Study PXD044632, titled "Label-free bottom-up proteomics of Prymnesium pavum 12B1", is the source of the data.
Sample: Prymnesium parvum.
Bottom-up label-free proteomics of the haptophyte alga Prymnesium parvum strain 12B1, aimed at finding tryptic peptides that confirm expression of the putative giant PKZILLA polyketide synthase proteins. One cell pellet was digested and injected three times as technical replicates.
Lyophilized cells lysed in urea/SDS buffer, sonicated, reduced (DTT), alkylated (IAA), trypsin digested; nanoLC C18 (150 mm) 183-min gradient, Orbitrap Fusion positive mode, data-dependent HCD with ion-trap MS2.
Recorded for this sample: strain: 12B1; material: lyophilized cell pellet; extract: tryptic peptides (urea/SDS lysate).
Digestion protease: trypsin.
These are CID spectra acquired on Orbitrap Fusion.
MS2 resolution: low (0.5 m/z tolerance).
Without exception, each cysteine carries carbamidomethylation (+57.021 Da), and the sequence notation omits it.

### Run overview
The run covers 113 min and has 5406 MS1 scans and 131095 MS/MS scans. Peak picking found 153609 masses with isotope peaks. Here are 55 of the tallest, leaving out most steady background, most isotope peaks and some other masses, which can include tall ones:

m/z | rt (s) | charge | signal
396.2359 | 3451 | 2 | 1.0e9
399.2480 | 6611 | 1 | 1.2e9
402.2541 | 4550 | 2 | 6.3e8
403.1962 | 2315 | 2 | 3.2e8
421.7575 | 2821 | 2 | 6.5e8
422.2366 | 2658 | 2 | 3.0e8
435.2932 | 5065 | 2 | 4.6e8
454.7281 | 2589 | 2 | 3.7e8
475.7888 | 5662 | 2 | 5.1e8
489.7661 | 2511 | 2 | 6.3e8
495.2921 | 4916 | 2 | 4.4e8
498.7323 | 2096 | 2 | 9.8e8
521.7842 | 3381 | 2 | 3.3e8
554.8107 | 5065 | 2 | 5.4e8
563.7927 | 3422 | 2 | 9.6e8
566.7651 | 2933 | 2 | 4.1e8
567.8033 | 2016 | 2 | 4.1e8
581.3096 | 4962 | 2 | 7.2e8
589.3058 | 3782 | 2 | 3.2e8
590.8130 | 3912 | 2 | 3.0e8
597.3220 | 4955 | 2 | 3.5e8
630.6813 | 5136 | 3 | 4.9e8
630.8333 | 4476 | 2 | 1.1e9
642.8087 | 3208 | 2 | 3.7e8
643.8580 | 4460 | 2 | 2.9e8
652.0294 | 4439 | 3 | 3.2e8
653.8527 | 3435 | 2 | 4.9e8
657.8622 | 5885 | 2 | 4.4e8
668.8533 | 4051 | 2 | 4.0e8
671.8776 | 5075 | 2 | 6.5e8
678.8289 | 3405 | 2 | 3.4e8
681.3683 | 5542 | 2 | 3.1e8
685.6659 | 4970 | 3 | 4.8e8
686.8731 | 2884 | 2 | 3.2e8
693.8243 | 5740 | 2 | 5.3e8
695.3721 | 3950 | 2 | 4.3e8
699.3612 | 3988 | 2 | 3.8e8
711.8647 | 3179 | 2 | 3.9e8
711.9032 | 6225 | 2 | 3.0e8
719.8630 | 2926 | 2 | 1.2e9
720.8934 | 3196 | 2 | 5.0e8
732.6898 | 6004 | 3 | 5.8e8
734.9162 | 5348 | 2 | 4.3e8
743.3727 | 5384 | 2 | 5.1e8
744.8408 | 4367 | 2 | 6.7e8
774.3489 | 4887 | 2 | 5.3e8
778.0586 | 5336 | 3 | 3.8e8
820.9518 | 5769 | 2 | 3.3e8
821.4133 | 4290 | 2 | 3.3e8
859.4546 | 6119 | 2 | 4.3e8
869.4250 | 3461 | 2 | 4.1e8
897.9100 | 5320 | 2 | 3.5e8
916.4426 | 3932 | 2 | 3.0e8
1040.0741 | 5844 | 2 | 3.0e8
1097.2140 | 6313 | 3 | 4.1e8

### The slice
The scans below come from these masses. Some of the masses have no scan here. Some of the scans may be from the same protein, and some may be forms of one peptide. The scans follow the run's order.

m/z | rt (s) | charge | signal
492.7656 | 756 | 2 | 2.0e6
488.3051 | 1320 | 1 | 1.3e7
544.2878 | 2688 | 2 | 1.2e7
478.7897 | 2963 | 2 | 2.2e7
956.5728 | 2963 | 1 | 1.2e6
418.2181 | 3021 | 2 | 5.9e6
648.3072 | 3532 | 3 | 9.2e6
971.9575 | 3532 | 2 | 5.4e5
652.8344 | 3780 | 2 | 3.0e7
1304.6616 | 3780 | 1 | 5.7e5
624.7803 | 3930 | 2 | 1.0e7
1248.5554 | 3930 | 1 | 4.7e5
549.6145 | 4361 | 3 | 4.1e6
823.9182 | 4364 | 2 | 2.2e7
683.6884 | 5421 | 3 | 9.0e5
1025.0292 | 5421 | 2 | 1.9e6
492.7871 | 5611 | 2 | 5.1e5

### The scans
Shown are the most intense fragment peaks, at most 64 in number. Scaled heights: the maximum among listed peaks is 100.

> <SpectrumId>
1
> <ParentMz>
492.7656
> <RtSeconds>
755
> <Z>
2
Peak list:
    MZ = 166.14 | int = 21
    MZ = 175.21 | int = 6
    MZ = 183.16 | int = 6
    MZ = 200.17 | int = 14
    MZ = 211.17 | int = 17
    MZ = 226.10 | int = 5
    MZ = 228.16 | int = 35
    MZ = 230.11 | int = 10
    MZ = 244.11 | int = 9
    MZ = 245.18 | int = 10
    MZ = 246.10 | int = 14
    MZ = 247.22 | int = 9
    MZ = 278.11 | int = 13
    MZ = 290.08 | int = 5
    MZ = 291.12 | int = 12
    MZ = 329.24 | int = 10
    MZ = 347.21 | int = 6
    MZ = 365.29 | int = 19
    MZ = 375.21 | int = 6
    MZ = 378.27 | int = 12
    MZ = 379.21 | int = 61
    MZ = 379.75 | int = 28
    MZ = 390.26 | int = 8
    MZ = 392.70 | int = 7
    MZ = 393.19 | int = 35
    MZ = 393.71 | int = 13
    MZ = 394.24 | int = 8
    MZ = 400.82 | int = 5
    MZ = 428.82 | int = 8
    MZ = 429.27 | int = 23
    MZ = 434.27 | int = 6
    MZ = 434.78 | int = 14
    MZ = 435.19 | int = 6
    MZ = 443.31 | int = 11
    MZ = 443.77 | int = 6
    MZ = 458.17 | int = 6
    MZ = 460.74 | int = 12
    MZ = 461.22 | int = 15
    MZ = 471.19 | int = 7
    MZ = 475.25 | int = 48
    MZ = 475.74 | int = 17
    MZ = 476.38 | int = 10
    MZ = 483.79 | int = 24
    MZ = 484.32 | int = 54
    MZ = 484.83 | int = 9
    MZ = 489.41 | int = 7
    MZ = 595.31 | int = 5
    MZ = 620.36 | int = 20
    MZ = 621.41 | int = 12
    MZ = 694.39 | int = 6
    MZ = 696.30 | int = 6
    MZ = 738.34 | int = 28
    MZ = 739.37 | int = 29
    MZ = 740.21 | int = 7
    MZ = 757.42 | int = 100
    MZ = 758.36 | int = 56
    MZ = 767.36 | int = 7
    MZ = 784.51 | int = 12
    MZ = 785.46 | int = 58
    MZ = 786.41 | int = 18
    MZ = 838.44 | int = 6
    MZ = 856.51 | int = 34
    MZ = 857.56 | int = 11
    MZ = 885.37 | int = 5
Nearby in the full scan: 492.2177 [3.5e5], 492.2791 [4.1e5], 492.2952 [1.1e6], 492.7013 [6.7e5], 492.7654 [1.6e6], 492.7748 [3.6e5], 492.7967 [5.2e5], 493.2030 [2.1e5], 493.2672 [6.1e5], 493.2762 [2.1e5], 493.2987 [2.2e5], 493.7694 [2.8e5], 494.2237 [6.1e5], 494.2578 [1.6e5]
Peptide call: VQHMVVSGK, 99%
From: Guanine nucleotide-binding protein subunit beta-like protein (AB1Y20_014234, A0AB34ID48)
Matched peaks: 291.12 (y3) | 390.26 (y4) | 489.41 (y5) | 245.18 (y5++) | 620.36 (y6) | 757.42 (y7) | 379.21 (y7++) | 885.37 (y8) | 443.31 (y8++) | 228.16 (b2) | 365.29 (b3) | 595.31 (b5) | 694.39 (b6) | 838.44 (b8) | 471.19 (y5-H2O) | 739.37 (y7-H2O) | 211.17 (b2-NH3) | 347.21 (b3-H2O) | 200.17 (a2) | 483.79 (precursor-H2O++) | 740.21 (y7-H2O iso1) | 758.36 (y7 iso1)

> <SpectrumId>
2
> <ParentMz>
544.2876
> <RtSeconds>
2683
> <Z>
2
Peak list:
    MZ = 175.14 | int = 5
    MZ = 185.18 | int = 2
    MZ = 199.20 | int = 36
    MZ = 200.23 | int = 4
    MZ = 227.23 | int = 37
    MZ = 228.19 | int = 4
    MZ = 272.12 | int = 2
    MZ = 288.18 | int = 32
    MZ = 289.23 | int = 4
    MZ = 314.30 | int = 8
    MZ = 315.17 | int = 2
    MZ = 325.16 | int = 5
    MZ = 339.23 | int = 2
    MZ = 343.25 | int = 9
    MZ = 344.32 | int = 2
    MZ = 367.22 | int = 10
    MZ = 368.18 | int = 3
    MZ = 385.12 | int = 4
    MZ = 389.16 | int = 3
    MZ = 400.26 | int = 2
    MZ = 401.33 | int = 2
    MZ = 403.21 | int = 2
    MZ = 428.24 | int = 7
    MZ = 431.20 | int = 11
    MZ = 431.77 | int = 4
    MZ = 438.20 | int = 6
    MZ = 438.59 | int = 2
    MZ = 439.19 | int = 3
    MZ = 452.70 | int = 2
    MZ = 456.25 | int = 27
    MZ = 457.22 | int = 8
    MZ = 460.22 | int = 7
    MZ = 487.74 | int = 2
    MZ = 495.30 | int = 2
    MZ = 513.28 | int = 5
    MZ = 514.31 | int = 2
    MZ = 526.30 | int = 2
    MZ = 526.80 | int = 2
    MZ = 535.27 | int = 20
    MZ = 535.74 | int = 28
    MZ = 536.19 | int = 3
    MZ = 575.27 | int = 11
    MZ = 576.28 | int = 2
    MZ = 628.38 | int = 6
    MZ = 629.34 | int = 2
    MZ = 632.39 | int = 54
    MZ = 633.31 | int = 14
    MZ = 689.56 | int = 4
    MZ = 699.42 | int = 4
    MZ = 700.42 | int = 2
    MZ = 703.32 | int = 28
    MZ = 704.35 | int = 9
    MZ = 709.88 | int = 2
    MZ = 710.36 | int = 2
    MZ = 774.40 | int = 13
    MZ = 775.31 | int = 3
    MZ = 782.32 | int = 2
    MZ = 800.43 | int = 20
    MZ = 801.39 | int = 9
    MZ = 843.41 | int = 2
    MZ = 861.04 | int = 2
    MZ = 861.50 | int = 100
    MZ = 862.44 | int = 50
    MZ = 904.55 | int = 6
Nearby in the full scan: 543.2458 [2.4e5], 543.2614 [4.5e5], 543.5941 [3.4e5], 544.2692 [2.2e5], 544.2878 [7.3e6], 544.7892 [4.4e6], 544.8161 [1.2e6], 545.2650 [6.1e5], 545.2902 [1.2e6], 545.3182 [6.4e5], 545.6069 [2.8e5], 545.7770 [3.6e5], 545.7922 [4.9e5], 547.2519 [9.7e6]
Peptide call: LISAAGDGDIR, 99%
From: Guanine nucleotide-binding protein subunit beta-like protein (AB1Y20_014234, A0AB34ID48)
Matched peaks: 175.14 (y1) | 288.18 (y2) | 460.22 (y4) | 575.27 (y5) | 632.39 (y6) | 703.32 (y7) | 774.40 (y8) | 861.50 (y9) | 431.20 (y9++) | 487.74 (y10++) | 227.23 (b2) | 314.30 (b3) | 456.25 (b5) | 513.28 (b6) | 628.38 (b7) | 800.43 (b9) | 343.25 (y7-H2O++) | 367.22 (b4-H2O) | 438.20 (b5-H2O) | 199.20 (a2) | 535.27 (precursor-H2O++) | 368.18 (b4-H2O iso1) | 457.22 (b5 iso1) | 514.31 (b6 iso1) | 576.28 (y5 iso1) | 629.34 (b7 iso1) | 633.31 (y6 iso1) | 704.35 (y7 iso1) | 775.31 (y8 iso1) | 801.39 (b9 iso1) | 862.44 (y9 iso1)

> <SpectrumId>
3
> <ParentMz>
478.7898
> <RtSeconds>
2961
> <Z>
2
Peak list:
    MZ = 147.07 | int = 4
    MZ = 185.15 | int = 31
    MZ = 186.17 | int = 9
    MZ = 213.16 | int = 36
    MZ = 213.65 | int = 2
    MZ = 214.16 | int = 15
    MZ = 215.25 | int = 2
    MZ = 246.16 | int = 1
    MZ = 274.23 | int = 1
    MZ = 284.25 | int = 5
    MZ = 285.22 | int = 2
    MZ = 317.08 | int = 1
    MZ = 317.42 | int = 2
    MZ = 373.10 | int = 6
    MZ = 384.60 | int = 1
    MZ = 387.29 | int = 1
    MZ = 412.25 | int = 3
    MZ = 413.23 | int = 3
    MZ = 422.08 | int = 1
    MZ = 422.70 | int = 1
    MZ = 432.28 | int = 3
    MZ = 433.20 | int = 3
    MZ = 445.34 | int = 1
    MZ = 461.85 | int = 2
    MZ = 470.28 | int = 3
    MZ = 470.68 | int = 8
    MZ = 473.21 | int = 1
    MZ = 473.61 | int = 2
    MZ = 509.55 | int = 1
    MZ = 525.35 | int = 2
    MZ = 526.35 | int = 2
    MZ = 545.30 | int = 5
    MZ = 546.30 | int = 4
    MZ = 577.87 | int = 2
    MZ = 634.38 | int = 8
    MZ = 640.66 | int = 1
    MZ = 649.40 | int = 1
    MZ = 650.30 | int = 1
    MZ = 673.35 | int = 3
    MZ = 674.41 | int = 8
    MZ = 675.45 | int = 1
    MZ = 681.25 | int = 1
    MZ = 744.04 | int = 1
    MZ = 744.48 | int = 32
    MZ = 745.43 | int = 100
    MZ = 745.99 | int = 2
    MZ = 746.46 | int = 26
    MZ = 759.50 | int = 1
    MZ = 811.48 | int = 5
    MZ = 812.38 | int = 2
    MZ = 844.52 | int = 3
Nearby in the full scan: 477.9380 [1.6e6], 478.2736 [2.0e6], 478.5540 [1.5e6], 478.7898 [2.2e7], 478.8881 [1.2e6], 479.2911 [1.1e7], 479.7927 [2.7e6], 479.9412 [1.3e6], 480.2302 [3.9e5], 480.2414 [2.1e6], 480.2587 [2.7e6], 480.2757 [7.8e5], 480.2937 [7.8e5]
Peptide call: LVAQIDAVK, 99%
From: Mitochondrial-processing peptidase subunit alpha (AB1Y20_007074, A0AB34J273)
Matched peaks: 147.07 (y1) | 432.28 (y4) | 545.30 (y5) | 673.35 (y6) | 744.48 (y7) | 213.16 (b2) | 284.25 (b3) | 412.25 (b4) | 185.15 (a2)

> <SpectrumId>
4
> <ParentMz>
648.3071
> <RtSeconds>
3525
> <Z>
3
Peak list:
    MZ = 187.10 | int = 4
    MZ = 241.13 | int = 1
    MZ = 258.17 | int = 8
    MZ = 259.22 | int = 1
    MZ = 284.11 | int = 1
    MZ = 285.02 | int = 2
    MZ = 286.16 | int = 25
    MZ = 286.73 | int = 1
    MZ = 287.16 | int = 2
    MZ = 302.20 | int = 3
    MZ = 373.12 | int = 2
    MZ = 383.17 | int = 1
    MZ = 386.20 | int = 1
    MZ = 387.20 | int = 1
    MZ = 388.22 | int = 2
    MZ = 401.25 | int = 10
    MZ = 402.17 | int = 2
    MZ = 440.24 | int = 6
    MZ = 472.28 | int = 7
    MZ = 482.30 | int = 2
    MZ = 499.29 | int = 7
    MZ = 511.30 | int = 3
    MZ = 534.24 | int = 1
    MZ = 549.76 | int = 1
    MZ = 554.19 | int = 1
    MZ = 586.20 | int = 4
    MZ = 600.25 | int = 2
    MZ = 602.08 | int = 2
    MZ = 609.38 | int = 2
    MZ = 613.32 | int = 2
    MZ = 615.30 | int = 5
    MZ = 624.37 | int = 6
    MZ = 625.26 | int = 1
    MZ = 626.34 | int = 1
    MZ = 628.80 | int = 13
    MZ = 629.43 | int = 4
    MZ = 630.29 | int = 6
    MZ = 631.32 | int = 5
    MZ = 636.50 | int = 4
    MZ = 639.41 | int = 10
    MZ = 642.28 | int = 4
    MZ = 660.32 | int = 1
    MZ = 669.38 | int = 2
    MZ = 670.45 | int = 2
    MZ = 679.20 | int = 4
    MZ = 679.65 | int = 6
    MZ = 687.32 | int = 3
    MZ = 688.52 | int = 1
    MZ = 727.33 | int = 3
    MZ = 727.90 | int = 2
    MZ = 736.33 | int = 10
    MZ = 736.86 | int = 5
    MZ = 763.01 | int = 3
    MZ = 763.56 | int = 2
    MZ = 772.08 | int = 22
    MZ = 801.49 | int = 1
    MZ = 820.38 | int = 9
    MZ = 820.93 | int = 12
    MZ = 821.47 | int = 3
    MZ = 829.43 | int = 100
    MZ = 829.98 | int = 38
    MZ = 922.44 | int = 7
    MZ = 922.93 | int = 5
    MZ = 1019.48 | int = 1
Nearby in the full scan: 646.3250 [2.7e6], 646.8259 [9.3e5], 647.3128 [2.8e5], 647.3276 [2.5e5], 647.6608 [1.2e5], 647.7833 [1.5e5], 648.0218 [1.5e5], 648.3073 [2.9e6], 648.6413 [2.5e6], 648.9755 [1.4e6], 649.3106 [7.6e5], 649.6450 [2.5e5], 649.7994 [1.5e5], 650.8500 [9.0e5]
Peptide call: VWDANTGTCSQVLAGHAR, 99%
From: Guanine nucleotide-binding protein subunit beta-like protein (AB1Y20_014234, A0AB34ID48)
Matched peaks: 440.24 (y4) | 511.30 (y5) | 624.37 (y6) | 628.80 (y12++) | 736.33 (y14++) | 829.43 (y16++) | 922.44 (y17++) | 286.16 (b2) | 401.25 (b3) | 472.28 (b4) | 586.20 (b5) | 687.32 (b6) | 820.38 (y16-H2O++) | 258.17 (a2) | 772.08 (y15++ or b15-H2O++) | 402.17 (b3 iso1) | 625.26 (y6 iso1)

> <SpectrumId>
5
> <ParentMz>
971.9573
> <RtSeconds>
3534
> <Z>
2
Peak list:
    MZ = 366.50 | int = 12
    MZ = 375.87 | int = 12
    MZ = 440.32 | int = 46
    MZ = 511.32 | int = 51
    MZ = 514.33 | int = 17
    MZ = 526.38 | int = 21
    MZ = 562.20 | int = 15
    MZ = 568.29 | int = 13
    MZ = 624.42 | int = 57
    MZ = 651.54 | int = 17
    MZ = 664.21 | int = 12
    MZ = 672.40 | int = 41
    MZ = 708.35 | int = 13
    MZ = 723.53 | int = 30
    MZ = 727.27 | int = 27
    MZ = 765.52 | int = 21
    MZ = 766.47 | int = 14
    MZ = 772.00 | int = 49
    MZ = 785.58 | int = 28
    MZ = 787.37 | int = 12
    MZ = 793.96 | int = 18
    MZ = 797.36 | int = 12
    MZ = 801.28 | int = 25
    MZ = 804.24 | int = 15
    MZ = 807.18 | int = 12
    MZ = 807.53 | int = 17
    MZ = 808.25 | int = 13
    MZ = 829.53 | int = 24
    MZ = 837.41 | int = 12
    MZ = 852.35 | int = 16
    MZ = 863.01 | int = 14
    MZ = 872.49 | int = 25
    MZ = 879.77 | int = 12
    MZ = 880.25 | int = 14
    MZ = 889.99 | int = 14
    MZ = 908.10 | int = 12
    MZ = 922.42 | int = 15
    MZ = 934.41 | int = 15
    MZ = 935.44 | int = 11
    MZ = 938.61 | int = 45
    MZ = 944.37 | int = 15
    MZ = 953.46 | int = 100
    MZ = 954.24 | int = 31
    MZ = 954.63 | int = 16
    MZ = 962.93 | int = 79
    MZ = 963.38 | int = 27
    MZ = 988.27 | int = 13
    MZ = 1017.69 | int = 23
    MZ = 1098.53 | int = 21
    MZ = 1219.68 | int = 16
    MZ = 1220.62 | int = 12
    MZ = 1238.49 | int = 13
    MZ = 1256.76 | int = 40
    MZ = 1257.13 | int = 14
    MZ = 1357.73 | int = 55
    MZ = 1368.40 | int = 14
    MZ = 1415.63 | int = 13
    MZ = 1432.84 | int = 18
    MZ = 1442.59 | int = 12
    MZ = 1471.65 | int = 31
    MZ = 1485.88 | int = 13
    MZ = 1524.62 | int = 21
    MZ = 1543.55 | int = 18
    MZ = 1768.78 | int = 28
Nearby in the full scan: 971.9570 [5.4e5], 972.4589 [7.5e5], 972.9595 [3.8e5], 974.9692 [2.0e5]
The same neutral mass as scan 4, in a different charge state and at about the same time. The peaks in common include that scan's y4, y5, y6, y16++ and y17++.
Peptide call: VWDANTGTCSQVLAGHAR, 99%
From: Guanine nucleotide-binding protein subunit beta-like protein (AB1Y20_014234, A0AB34ID48)
Matched peaks: 440.32 (y4) | 511.32 (y5) | 624.42 (y6) | 723.53 (y7) | 938.61 (y9) | 1098.53 (y10) | 1256.76 (y12) | 1357.73 (y13) | 1471.65 (y14) | 772.00 (y15++) | 829.53 (y16++) | 922.42 (y17++) | 1432.84 (b13) | 1768.78 (b17) | 568.29 (b5-H2O) | 727.27 (b7-NH3) | 1415.63 (b13-NH3) | 962.93 (precursor-H2O++)

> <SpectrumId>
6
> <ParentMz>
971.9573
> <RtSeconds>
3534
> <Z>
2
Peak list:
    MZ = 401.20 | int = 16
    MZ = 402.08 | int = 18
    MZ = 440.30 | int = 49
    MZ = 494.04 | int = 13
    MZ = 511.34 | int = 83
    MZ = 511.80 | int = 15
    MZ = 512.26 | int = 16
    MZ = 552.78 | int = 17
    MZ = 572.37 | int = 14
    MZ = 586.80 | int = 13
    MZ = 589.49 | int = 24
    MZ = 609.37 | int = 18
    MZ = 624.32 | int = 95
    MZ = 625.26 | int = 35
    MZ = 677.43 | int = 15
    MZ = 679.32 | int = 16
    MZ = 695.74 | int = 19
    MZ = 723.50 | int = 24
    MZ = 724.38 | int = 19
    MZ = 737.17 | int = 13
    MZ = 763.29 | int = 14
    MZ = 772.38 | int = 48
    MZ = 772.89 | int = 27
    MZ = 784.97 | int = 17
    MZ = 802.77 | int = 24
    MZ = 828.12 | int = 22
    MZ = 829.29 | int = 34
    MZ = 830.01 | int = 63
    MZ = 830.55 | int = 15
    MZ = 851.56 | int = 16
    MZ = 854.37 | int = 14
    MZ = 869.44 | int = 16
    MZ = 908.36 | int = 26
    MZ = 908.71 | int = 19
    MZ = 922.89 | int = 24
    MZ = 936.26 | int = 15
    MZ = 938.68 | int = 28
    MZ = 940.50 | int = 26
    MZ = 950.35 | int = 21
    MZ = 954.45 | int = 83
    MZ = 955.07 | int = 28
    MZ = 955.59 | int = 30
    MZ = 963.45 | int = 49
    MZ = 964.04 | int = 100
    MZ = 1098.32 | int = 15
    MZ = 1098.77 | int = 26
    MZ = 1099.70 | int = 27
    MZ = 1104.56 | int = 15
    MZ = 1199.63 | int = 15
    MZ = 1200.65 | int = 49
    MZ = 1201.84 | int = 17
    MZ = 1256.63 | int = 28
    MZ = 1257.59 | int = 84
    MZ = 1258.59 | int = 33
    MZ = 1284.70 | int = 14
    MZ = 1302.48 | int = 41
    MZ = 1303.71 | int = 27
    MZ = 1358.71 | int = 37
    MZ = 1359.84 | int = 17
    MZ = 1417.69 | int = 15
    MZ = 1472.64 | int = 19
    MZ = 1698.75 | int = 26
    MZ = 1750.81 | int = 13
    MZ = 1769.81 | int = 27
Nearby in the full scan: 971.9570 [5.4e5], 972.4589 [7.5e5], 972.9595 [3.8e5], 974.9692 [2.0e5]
The same precursor as scan 5 and at about the same time. The peaks in common include scan 5's y4, y5, y6, y7, y9, y10, y12 and y16++.
Peptide call: VWDANTGTCSQVLAGHAR, 99%
From: Guanine nucleotide-binding protein subunit beta-like protein (AB1Y20_014234, A0AB34ID48)
Matched peaks: 440.30 (y4) | 511.34 (y5) | 624.32 (y6) | 723.50 (y7) | 851.56 (y8) | 938.68 (y9) | 1098.77 (y10) | 1199.63 (y11) | 1256.63 (y12) | 679.32 (y13++) | 829.29 (y16++) | 401.20 (b3) | 1750.81 (b17-H2O) | 963.45 (precursor-H2O++) | 625.26 (y6 iso1)

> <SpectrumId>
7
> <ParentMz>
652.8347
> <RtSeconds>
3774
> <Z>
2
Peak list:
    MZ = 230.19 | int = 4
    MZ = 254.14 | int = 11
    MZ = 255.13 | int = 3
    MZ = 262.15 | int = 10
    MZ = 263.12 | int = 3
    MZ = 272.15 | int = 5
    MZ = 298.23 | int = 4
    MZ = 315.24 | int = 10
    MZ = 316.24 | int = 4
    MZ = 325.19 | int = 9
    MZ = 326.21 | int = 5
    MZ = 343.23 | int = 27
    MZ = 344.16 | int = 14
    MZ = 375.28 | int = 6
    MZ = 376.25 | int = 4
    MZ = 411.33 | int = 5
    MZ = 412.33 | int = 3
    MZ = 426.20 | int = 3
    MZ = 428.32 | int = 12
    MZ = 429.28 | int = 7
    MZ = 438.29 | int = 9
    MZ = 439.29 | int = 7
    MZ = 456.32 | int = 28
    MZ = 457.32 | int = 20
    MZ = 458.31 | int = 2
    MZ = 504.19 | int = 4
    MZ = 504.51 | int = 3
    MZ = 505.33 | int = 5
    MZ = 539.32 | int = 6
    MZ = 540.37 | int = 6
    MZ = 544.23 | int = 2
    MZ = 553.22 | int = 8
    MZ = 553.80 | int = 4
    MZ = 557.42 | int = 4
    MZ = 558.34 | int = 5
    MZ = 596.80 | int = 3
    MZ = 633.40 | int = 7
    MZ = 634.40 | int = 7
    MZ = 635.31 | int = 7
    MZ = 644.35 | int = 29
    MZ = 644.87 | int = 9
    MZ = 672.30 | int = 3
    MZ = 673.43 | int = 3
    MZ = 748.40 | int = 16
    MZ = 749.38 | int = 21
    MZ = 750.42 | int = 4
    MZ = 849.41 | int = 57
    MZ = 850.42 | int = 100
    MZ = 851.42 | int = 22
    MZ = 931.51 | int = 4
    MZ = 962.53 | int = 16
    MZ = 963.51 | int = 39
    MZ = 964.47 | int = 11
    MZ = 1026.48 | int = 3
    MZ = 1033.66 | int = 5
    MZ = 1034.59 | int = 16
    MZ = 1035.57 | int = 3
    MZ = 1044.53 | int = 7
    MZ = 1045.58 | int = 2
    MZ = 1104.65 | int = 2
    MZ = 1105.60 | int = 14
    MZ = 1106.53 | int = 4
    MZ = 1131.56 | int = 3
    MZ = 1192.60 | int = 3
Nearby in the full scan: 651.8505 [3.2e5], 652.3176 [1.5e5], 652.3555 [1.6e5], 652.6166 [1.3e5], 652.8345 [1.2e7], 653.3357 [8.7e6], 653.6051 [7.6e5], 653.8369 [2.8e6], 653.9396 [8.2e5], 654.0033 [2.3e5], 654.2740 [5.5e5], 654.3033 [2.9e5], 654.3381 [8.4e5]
Peptide call: LSAAITDEELSR, 99%
From: Mitochondrial-processing peptidase subunit alpha (AB1Y20_007074, A0AB34J273)
Matched peaks: 262.15 (y2) | 375.28 (y3) | 504.19 (y4) | 633.40 (y5) | 748.40 (y6) | 849.41 (y7) | 962.53 (y8) | 1033.66 (y9) | 1104.65 (y10) | 272.15 (b3) | 343.23 (b4) | 456.32 (b5) | 557.42 (b6) | 672.30 (b7) | 254.14 (b3-H2O) | 325.19 (b4-H2O) | 438.29 (b5-H2O) | 539.32 (b6-H2O) | 315.24 (a4) | 428.32 (a5)

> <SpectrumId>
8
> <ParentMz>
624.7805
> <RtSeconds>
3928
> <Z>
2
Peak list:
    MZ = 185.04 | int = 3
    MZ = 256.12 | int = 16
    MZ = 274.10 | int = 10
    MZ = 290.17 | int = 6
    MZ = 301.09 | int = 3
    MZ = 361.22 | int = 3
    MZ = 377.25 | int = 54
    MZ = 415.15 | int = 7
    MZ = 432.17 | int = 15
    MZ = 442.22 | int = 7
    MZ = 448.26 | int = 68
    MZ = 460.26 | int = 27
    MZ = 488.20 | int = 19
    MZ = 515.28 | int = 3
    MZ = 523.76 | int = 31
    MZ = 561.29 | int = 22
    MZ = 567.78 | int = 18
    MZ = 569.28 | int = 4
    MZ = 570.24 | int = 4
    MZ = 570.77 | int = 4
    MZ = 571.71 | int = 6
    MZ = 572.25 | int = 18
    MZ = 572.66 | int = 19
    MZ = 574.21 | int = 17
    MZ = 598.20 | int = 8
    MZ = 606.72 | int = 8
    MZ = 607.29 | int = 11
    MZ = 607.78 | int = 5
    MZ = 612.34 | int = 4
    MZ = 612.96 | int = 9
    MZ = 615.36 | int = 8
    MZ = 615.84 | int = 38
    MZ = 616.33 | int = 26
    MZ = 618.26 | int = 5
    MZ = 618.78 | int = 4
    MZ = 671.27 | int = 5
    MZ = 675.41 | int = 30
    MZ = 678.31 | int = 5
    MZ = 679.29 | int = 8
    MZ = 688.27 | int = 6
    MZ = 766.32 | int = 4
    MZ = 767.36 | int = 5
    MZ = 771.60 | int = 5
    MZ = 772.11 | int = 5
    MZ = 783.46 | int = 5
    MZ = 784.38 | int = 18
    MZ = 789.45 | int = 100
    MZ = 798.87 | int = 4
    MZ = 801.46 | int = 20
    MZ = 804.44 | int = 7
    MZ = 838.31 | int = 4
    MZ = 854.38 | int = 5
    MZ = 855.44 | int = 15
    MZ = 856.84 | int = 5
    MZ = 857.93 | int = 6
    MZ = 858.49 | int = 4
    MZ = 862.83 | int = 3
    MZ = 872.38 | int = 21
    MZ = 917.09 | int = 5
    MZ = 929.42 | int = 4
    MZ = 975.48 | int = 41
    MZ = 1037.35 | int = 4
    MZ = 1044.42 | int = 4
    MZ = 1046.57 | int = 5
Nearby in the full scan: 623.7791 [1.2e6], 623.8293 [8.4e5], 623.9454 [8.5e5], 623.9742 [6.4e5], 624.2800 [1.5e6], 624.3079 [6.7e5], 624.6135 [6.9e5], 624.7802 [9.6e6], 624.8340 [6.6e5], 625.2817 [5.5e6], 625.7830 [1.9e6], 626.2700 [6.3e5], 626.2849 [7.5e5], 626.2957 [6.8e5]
Peptide call: DSAWNNLASDR, 99%
From: Guanine nucleotide-binding protein subunit beta-like protein (AB1Y20_014234, A0AB34ID48)
Matched peaks: 290.17 (y2) | 377.25 (y3) | 448.26 (y4) | 561.29 (y5) | 675.41 (y6) | 789.45 (y7) | 975.48 (y8) | 488.20 (y8++) | 1046.57 (y9) | 523.76 (y9++) | 274.10 (b3) | 460.26 (b4) | 574.21 (b5) | 688.27 (b6) | 801.46 (b7) | 872.38 (b8) | 185.04 (b2-H2O) | 256.12 (b3-H2O) | 442.22 (b4-H2O) | 671.27 (b6-NH3) | 783.46 (b7-H2O) | 784.38 (b7-NH3) | 854.38 (b8-H2O) | 855.44 (b8-NH3) | 432.17 (a4) | 615.84 (precursor-H2O++)

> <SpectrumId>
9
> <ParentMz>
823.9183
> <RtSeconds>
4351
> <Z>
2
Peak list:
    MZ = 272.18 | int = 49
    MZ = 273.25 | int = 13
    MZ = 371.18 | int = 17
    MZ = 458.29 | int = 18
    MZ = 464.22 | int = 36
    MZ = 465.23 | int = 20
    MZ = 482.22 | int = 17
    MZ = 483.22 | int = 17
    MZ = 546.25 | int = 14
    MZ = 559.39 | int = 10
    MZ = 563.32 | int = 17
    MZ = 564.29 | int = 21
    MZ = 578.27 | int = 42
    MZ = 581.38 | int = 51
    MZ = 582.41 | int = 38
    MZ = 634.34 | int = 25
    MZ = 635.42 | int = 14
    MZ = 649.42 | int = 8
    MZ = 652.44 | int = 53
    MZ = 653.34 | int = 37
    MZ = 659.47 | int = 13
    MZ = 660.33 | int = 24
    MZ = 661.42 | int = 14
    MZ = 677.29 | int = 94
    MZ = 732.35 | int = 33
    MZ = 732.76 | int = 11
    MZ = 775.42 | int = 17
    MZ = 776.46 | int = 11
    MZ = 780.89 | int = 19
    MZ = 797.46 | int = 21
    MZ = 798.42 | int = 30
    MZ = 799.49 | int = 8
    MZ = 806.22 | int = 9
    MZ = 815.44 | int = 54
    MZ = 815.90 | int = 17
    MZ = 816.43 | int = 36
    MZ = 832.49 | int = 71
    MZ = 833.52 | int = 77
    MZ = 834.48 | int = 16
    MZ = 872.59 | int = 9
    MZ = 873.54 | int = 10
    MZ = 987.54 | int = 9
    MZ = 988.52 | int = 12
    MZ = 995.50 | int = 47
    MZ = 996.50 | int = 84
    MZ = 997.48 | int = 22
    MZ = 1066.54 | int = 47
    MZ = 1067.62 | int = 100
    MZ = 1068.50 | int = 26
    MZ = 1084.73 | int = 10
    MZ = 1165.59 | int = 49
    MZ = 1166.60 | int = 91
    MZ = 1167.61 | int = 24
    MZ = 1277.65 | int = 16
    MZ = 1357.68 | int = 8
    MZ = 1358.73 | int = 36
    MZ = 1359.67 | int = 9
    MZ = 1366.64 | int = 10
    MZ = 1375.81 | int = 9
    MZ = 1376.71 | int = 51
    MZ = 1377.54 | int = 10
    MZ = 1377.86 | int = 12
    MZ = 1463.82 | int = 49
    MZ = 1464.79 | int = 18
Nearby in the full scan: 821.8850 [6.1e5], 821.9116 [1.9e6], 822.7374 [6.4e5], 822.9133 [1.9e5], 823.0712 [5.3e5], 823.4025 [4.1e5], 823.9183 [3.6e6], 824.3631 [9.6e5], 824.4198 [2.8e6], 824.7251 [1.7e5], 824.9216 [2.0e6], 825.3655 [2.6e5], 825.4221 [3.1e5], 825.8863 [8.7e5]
Peptide call: SPPSIVAYGDTTSVPR, 99%
From: Mitochondrial-processing peptidase subunit alpha (AB1Y20_007074, A0AB34J273)
Matched peaks: 272.18 (y2) | 371.18 (y3) | 458.29 (y4) | 559.39 (y5) | 660.33 (y6) | 775.42 (y7) | 832.49 (y8) | 995.50 (y9) | 1066.54 (y10) | 1165.59 (y11) | 732.35 (y14++) | 780.89 (y15++) | 482.22 (b5) | 581.38 (b6) | 652.44 (b7) | 872.59 (b9) | 987.54 (b10) | 1375.81 (b14) | 464.22 (b5-H2O) | 563.32 (b6-H2O) | 564.29 (b6-NH3) | 634.34 (b7-H2O) | 797.46 (b8-H2O) | 1357.68 (b14-H2O) | 776.46 (y7 iso1)

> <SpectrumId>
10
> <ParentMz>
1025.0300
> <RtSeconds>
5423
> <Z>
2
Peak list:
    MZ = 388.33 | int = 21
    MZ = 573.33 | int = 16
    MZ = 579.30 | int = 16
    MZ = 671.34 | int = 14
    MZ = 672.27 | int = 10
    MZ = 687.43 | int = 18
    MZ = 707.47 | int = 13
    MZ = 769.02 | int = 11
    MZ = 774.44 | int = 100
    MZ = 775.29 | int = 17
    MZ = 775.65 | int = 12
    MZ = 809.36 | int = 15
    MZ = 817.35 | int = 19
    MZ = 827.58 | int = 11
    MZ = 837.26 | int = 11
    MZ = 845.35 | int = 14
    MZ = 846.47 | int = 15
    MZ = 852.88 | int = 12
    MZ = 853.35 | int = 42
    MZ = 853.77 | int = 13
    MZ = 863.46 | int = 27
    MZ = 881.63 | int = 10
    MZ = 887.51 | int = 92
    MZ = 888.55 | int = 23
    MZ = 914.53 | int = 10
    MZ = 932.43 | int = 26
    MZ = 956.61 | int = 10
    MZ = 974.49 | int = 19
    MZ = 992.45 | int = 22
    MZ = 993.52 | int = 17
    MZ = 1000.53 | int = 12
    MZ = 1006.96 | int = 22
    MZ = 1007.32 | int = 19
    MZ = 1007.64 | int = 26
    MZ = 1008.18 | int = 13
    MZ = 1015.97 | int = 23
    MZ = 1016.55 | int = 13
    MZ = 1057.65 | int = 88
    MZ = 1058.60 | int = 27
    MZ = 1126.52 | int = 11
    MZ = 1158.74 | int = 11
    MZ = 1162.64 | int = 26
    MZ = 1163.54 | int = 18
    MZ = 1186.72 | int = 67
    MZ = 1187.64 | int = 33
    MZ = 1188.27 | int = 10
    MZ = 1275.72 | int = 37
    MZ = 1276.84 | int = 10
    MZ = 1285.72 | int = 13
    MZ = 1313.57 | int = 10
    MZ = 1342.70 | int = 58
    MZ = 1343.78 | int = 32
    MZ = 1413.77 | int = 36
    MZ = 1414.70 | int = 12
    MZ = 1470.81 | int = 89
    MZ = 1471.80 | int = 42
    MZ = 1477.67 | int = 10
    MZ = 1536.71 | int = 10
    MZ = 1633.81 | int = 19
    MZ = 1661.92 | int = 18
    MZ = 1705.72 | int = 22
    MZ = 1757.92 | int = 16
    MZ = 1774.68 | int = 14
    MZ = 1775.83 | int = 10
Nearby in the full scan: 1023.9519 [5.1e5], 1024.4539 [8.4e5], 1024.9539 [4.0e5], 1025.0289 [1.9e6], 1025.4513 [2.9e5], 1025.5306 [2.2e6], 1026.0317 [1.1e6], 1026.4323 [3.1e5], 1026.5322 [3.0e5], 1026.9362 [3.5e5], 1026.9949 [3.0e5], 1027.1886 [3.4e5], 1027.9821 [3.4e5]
Peptide call: VSTQYGAGVEGLLSNNAIQK, 99%
From: NAD-dependent epimerase/dehydratase domain-containing protein (AB1Y20_010452, A0AB34IRJ6)
Matched peaks: 388.33 (y3) | 573.33 (y5) | 687.43 (y6) | 774.44 (y7) | 887.51 (y8) | 1000.53 (y9) | 1057.65 (y10) | 1186.72 (y11) | 1285.72 (y12) | 1342.70 (y13) | 1413.77 (y14) | 1470.81 (y15) | 1633.81 (y16) | 881.63 (y17++) | 579.30 (b5) | 863.46 (b9) | 992.45 (b10) | 1162.64 (b12) | 1275.72 (b13) | 1661.92 (b17) | 845.35 (b9-H2O) | 846.47 (b9-NH3) | 974.49 (b10-H2O) | 1757.92 (b18-NH3) | 707.47 (b7 or y14++) | 1015.97 (precursor-H2O++) | 775.29 (y7 iso1) | 888.55 (y8 iso1) | 993.52 (b10 iso1) | 1058.60 (y10 iso1) | 1163.54 (b12 iso1) | 1187.64 (y11 iso1) | 1276.84 (b13 iso1) | 1343.78 (y13 iso1) | 1414.70 (y14 iso1) | 1471.80 (y15 iso1)

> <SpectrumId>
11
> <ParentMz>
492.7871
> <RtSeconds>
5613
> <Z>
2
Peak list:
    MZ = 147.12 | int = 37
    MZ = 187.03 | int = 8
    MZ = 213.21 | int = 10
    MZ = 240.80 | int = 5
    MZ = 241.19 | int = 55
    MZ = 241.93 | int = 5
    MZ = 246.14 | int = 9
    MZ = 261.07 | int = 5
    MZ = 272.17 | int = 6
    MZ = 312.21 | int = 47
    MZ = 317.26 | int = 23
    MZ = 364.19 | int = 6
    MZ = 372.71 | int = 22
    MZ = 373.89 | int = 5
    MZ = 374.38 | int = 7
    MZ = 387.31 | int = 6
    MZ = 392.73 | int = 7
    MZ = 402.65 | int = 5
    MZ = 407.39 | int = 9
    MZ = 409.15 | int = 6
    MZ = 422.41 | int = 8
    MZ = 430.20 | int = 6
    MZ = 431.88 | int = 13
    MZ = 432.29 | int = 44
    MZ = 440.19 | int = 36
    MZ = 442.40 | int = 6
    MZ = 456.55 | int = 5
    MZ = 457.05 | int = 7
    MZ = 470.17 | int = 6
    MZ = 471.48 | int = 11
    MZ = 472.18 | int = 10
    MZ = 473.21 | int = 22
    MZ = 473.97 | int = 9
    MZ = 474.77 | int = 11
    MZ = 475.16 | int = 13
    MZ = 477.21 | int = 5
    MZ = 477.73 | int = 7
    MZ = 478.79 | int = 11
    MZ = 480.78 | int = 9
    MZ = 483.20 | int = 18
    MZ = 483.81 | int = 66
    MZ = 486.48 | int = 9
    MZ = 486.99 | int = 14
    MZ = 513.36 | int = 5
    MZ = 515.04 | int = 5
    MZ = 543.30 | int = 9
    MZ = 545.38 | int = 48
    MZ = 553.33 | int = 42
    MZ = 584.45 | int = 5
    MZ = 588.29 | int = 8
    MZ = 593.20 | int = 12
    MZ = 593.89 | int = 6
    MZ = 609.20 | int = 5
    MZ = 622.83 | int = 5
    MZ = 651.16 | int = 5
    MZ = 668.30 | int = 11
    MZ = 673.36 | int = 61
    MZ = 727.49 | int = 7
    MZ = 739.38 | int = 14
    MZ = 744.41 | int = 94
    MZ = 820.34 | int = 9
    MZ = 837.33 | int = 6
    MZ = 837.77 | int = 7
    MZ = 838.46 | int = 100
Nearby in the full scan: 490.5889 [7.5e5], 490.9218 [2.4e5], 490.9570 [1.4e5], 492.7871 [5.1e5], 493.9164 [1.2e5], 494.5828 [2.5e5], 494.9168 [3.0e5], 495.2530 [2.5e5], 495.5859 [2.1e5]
Against scan 3, the neutral mass is about 27.99 Da heavier. Recurring here: that scan's y1, y4, y5, y6 and y7. Shifted by that mass: that scan's b2 to 241.19, b3 to 312.21, b4 to 440.19.
Peptide call: [Formyl]-LVAQIDAVK, 90%
From: Mitochondrial-processing peptidase subunit alpha (AB1Y20_007074, A0AB34J273)
Matched peaks: 147.12 (y1) | 246.14 (y2) | 317.26 (y3) | 432.29 (y4) | 545.38 (y5) | 673.36 (y6) | 744.41 (y7) | 372.71 (y7++) | 241.19 (b2) | 312.21 (b3) | 440.19 (b4) | 553.33 (b5) | 668.30 (b6) | 739.38 (b7) | 838.46 (b8) | 213.21 (a2) | 483.81 (precursor-H2O++)

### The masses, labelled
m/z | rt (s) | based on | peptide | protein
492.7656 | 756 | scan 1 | VQHMVVSGK | Guanine nucleotide-binding protein subunit beta-like protein (A0AB34ID48)
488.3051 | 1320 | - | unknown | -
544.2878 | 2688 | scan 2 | LISAAGDGDIR | Guanine nucleotide-binding protein subunit beta-like protein (A0AB34ID48)
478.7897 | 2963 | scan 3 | LVAQIDAVK | Mitochondrial-processing peptidase subunit alpha (A0AB34J273)
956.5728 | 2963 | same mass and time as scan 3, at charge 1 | LVAQIDAVK | Mitochondrial-processing peptidase subunit alpha (A0AB34J273)
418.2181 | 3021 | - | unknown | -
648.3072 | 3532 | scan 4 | VWDANTGTCSQVLAGHAR | Guanine nucleotide-binding protein subunit beta-like protein (A0AB34ID48)
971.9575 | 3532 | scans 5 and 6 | VWDANTGTCSQVLAGHAR | Guanine nucleotide-binding protein subunit beta-like protein (A0AB34ID48)
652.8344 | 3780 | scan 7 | LSAAITDEELSR | Mitochondrial-processing peptidase subunit alpha (A0AB34J273)
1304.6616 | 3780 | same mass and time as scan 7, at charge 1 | LSAAITDEELSR | Mitochondrial-processing peptidase subunit alpha (A0AB34J273)
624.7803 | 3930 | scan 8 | DSAWNNLASDR | Guanine nucleotide-binding protein subunit beta-like protein (A0AB34ID48)
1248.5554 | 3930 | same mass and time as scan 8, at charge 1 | DSAWNNLASDR | Guanine nucleotide-binding protein subunit beta-like protein (A0AB34ID48)
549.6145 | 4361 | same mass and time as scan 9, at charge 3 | SPPSIVAYGDTTSVPR | Mitochondrial-processing peptidase subunit alpha (A0AB34J273)
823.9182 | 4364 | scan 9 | SPPSIVAYGDTTSVPR | Mitochondrial-processing peptidase subunit alpha (A0AB34J273)
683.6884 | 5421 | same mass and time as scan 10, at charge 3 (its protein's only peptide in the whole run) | VSTQYGAGVEGLLSNNAIQK | NAD-dependent epimerase/dehydratase domain-containing protein (A0AB34IRJ6) (rests on one peptide)
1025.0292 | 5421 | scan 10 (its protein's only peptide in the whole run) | VSTQYGAGVEGLLSNNAIQK | NAD-dependent epimerase/dehydratase domain-containing protein (A0AB34IRJ6) (rests on one peptide)
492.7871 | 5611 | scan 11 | [Formyl]-LVAQIDAVK | Mitochondrial-processing peptidase subunit alpha (A0AB34J273)

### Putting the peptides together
- Scans 1, 2, 4, 5, 6 and 8: 4 peptides of Guanine nucleotide-binding protein subunit beta-like protein (AB1Y20_014234, A0AB34ID48). These scans cover residues 6-16, 140-168 and 246-254 of its 340 residues.
- Scans 3, 7, 9 and 11: 3 peptides of Mitochondrial-processing peptidase subunit alpha (AB1Y20_007074, A0AB34J273). These scans cover residues 379-390, 429-437 and 451-466 of its 475 residues.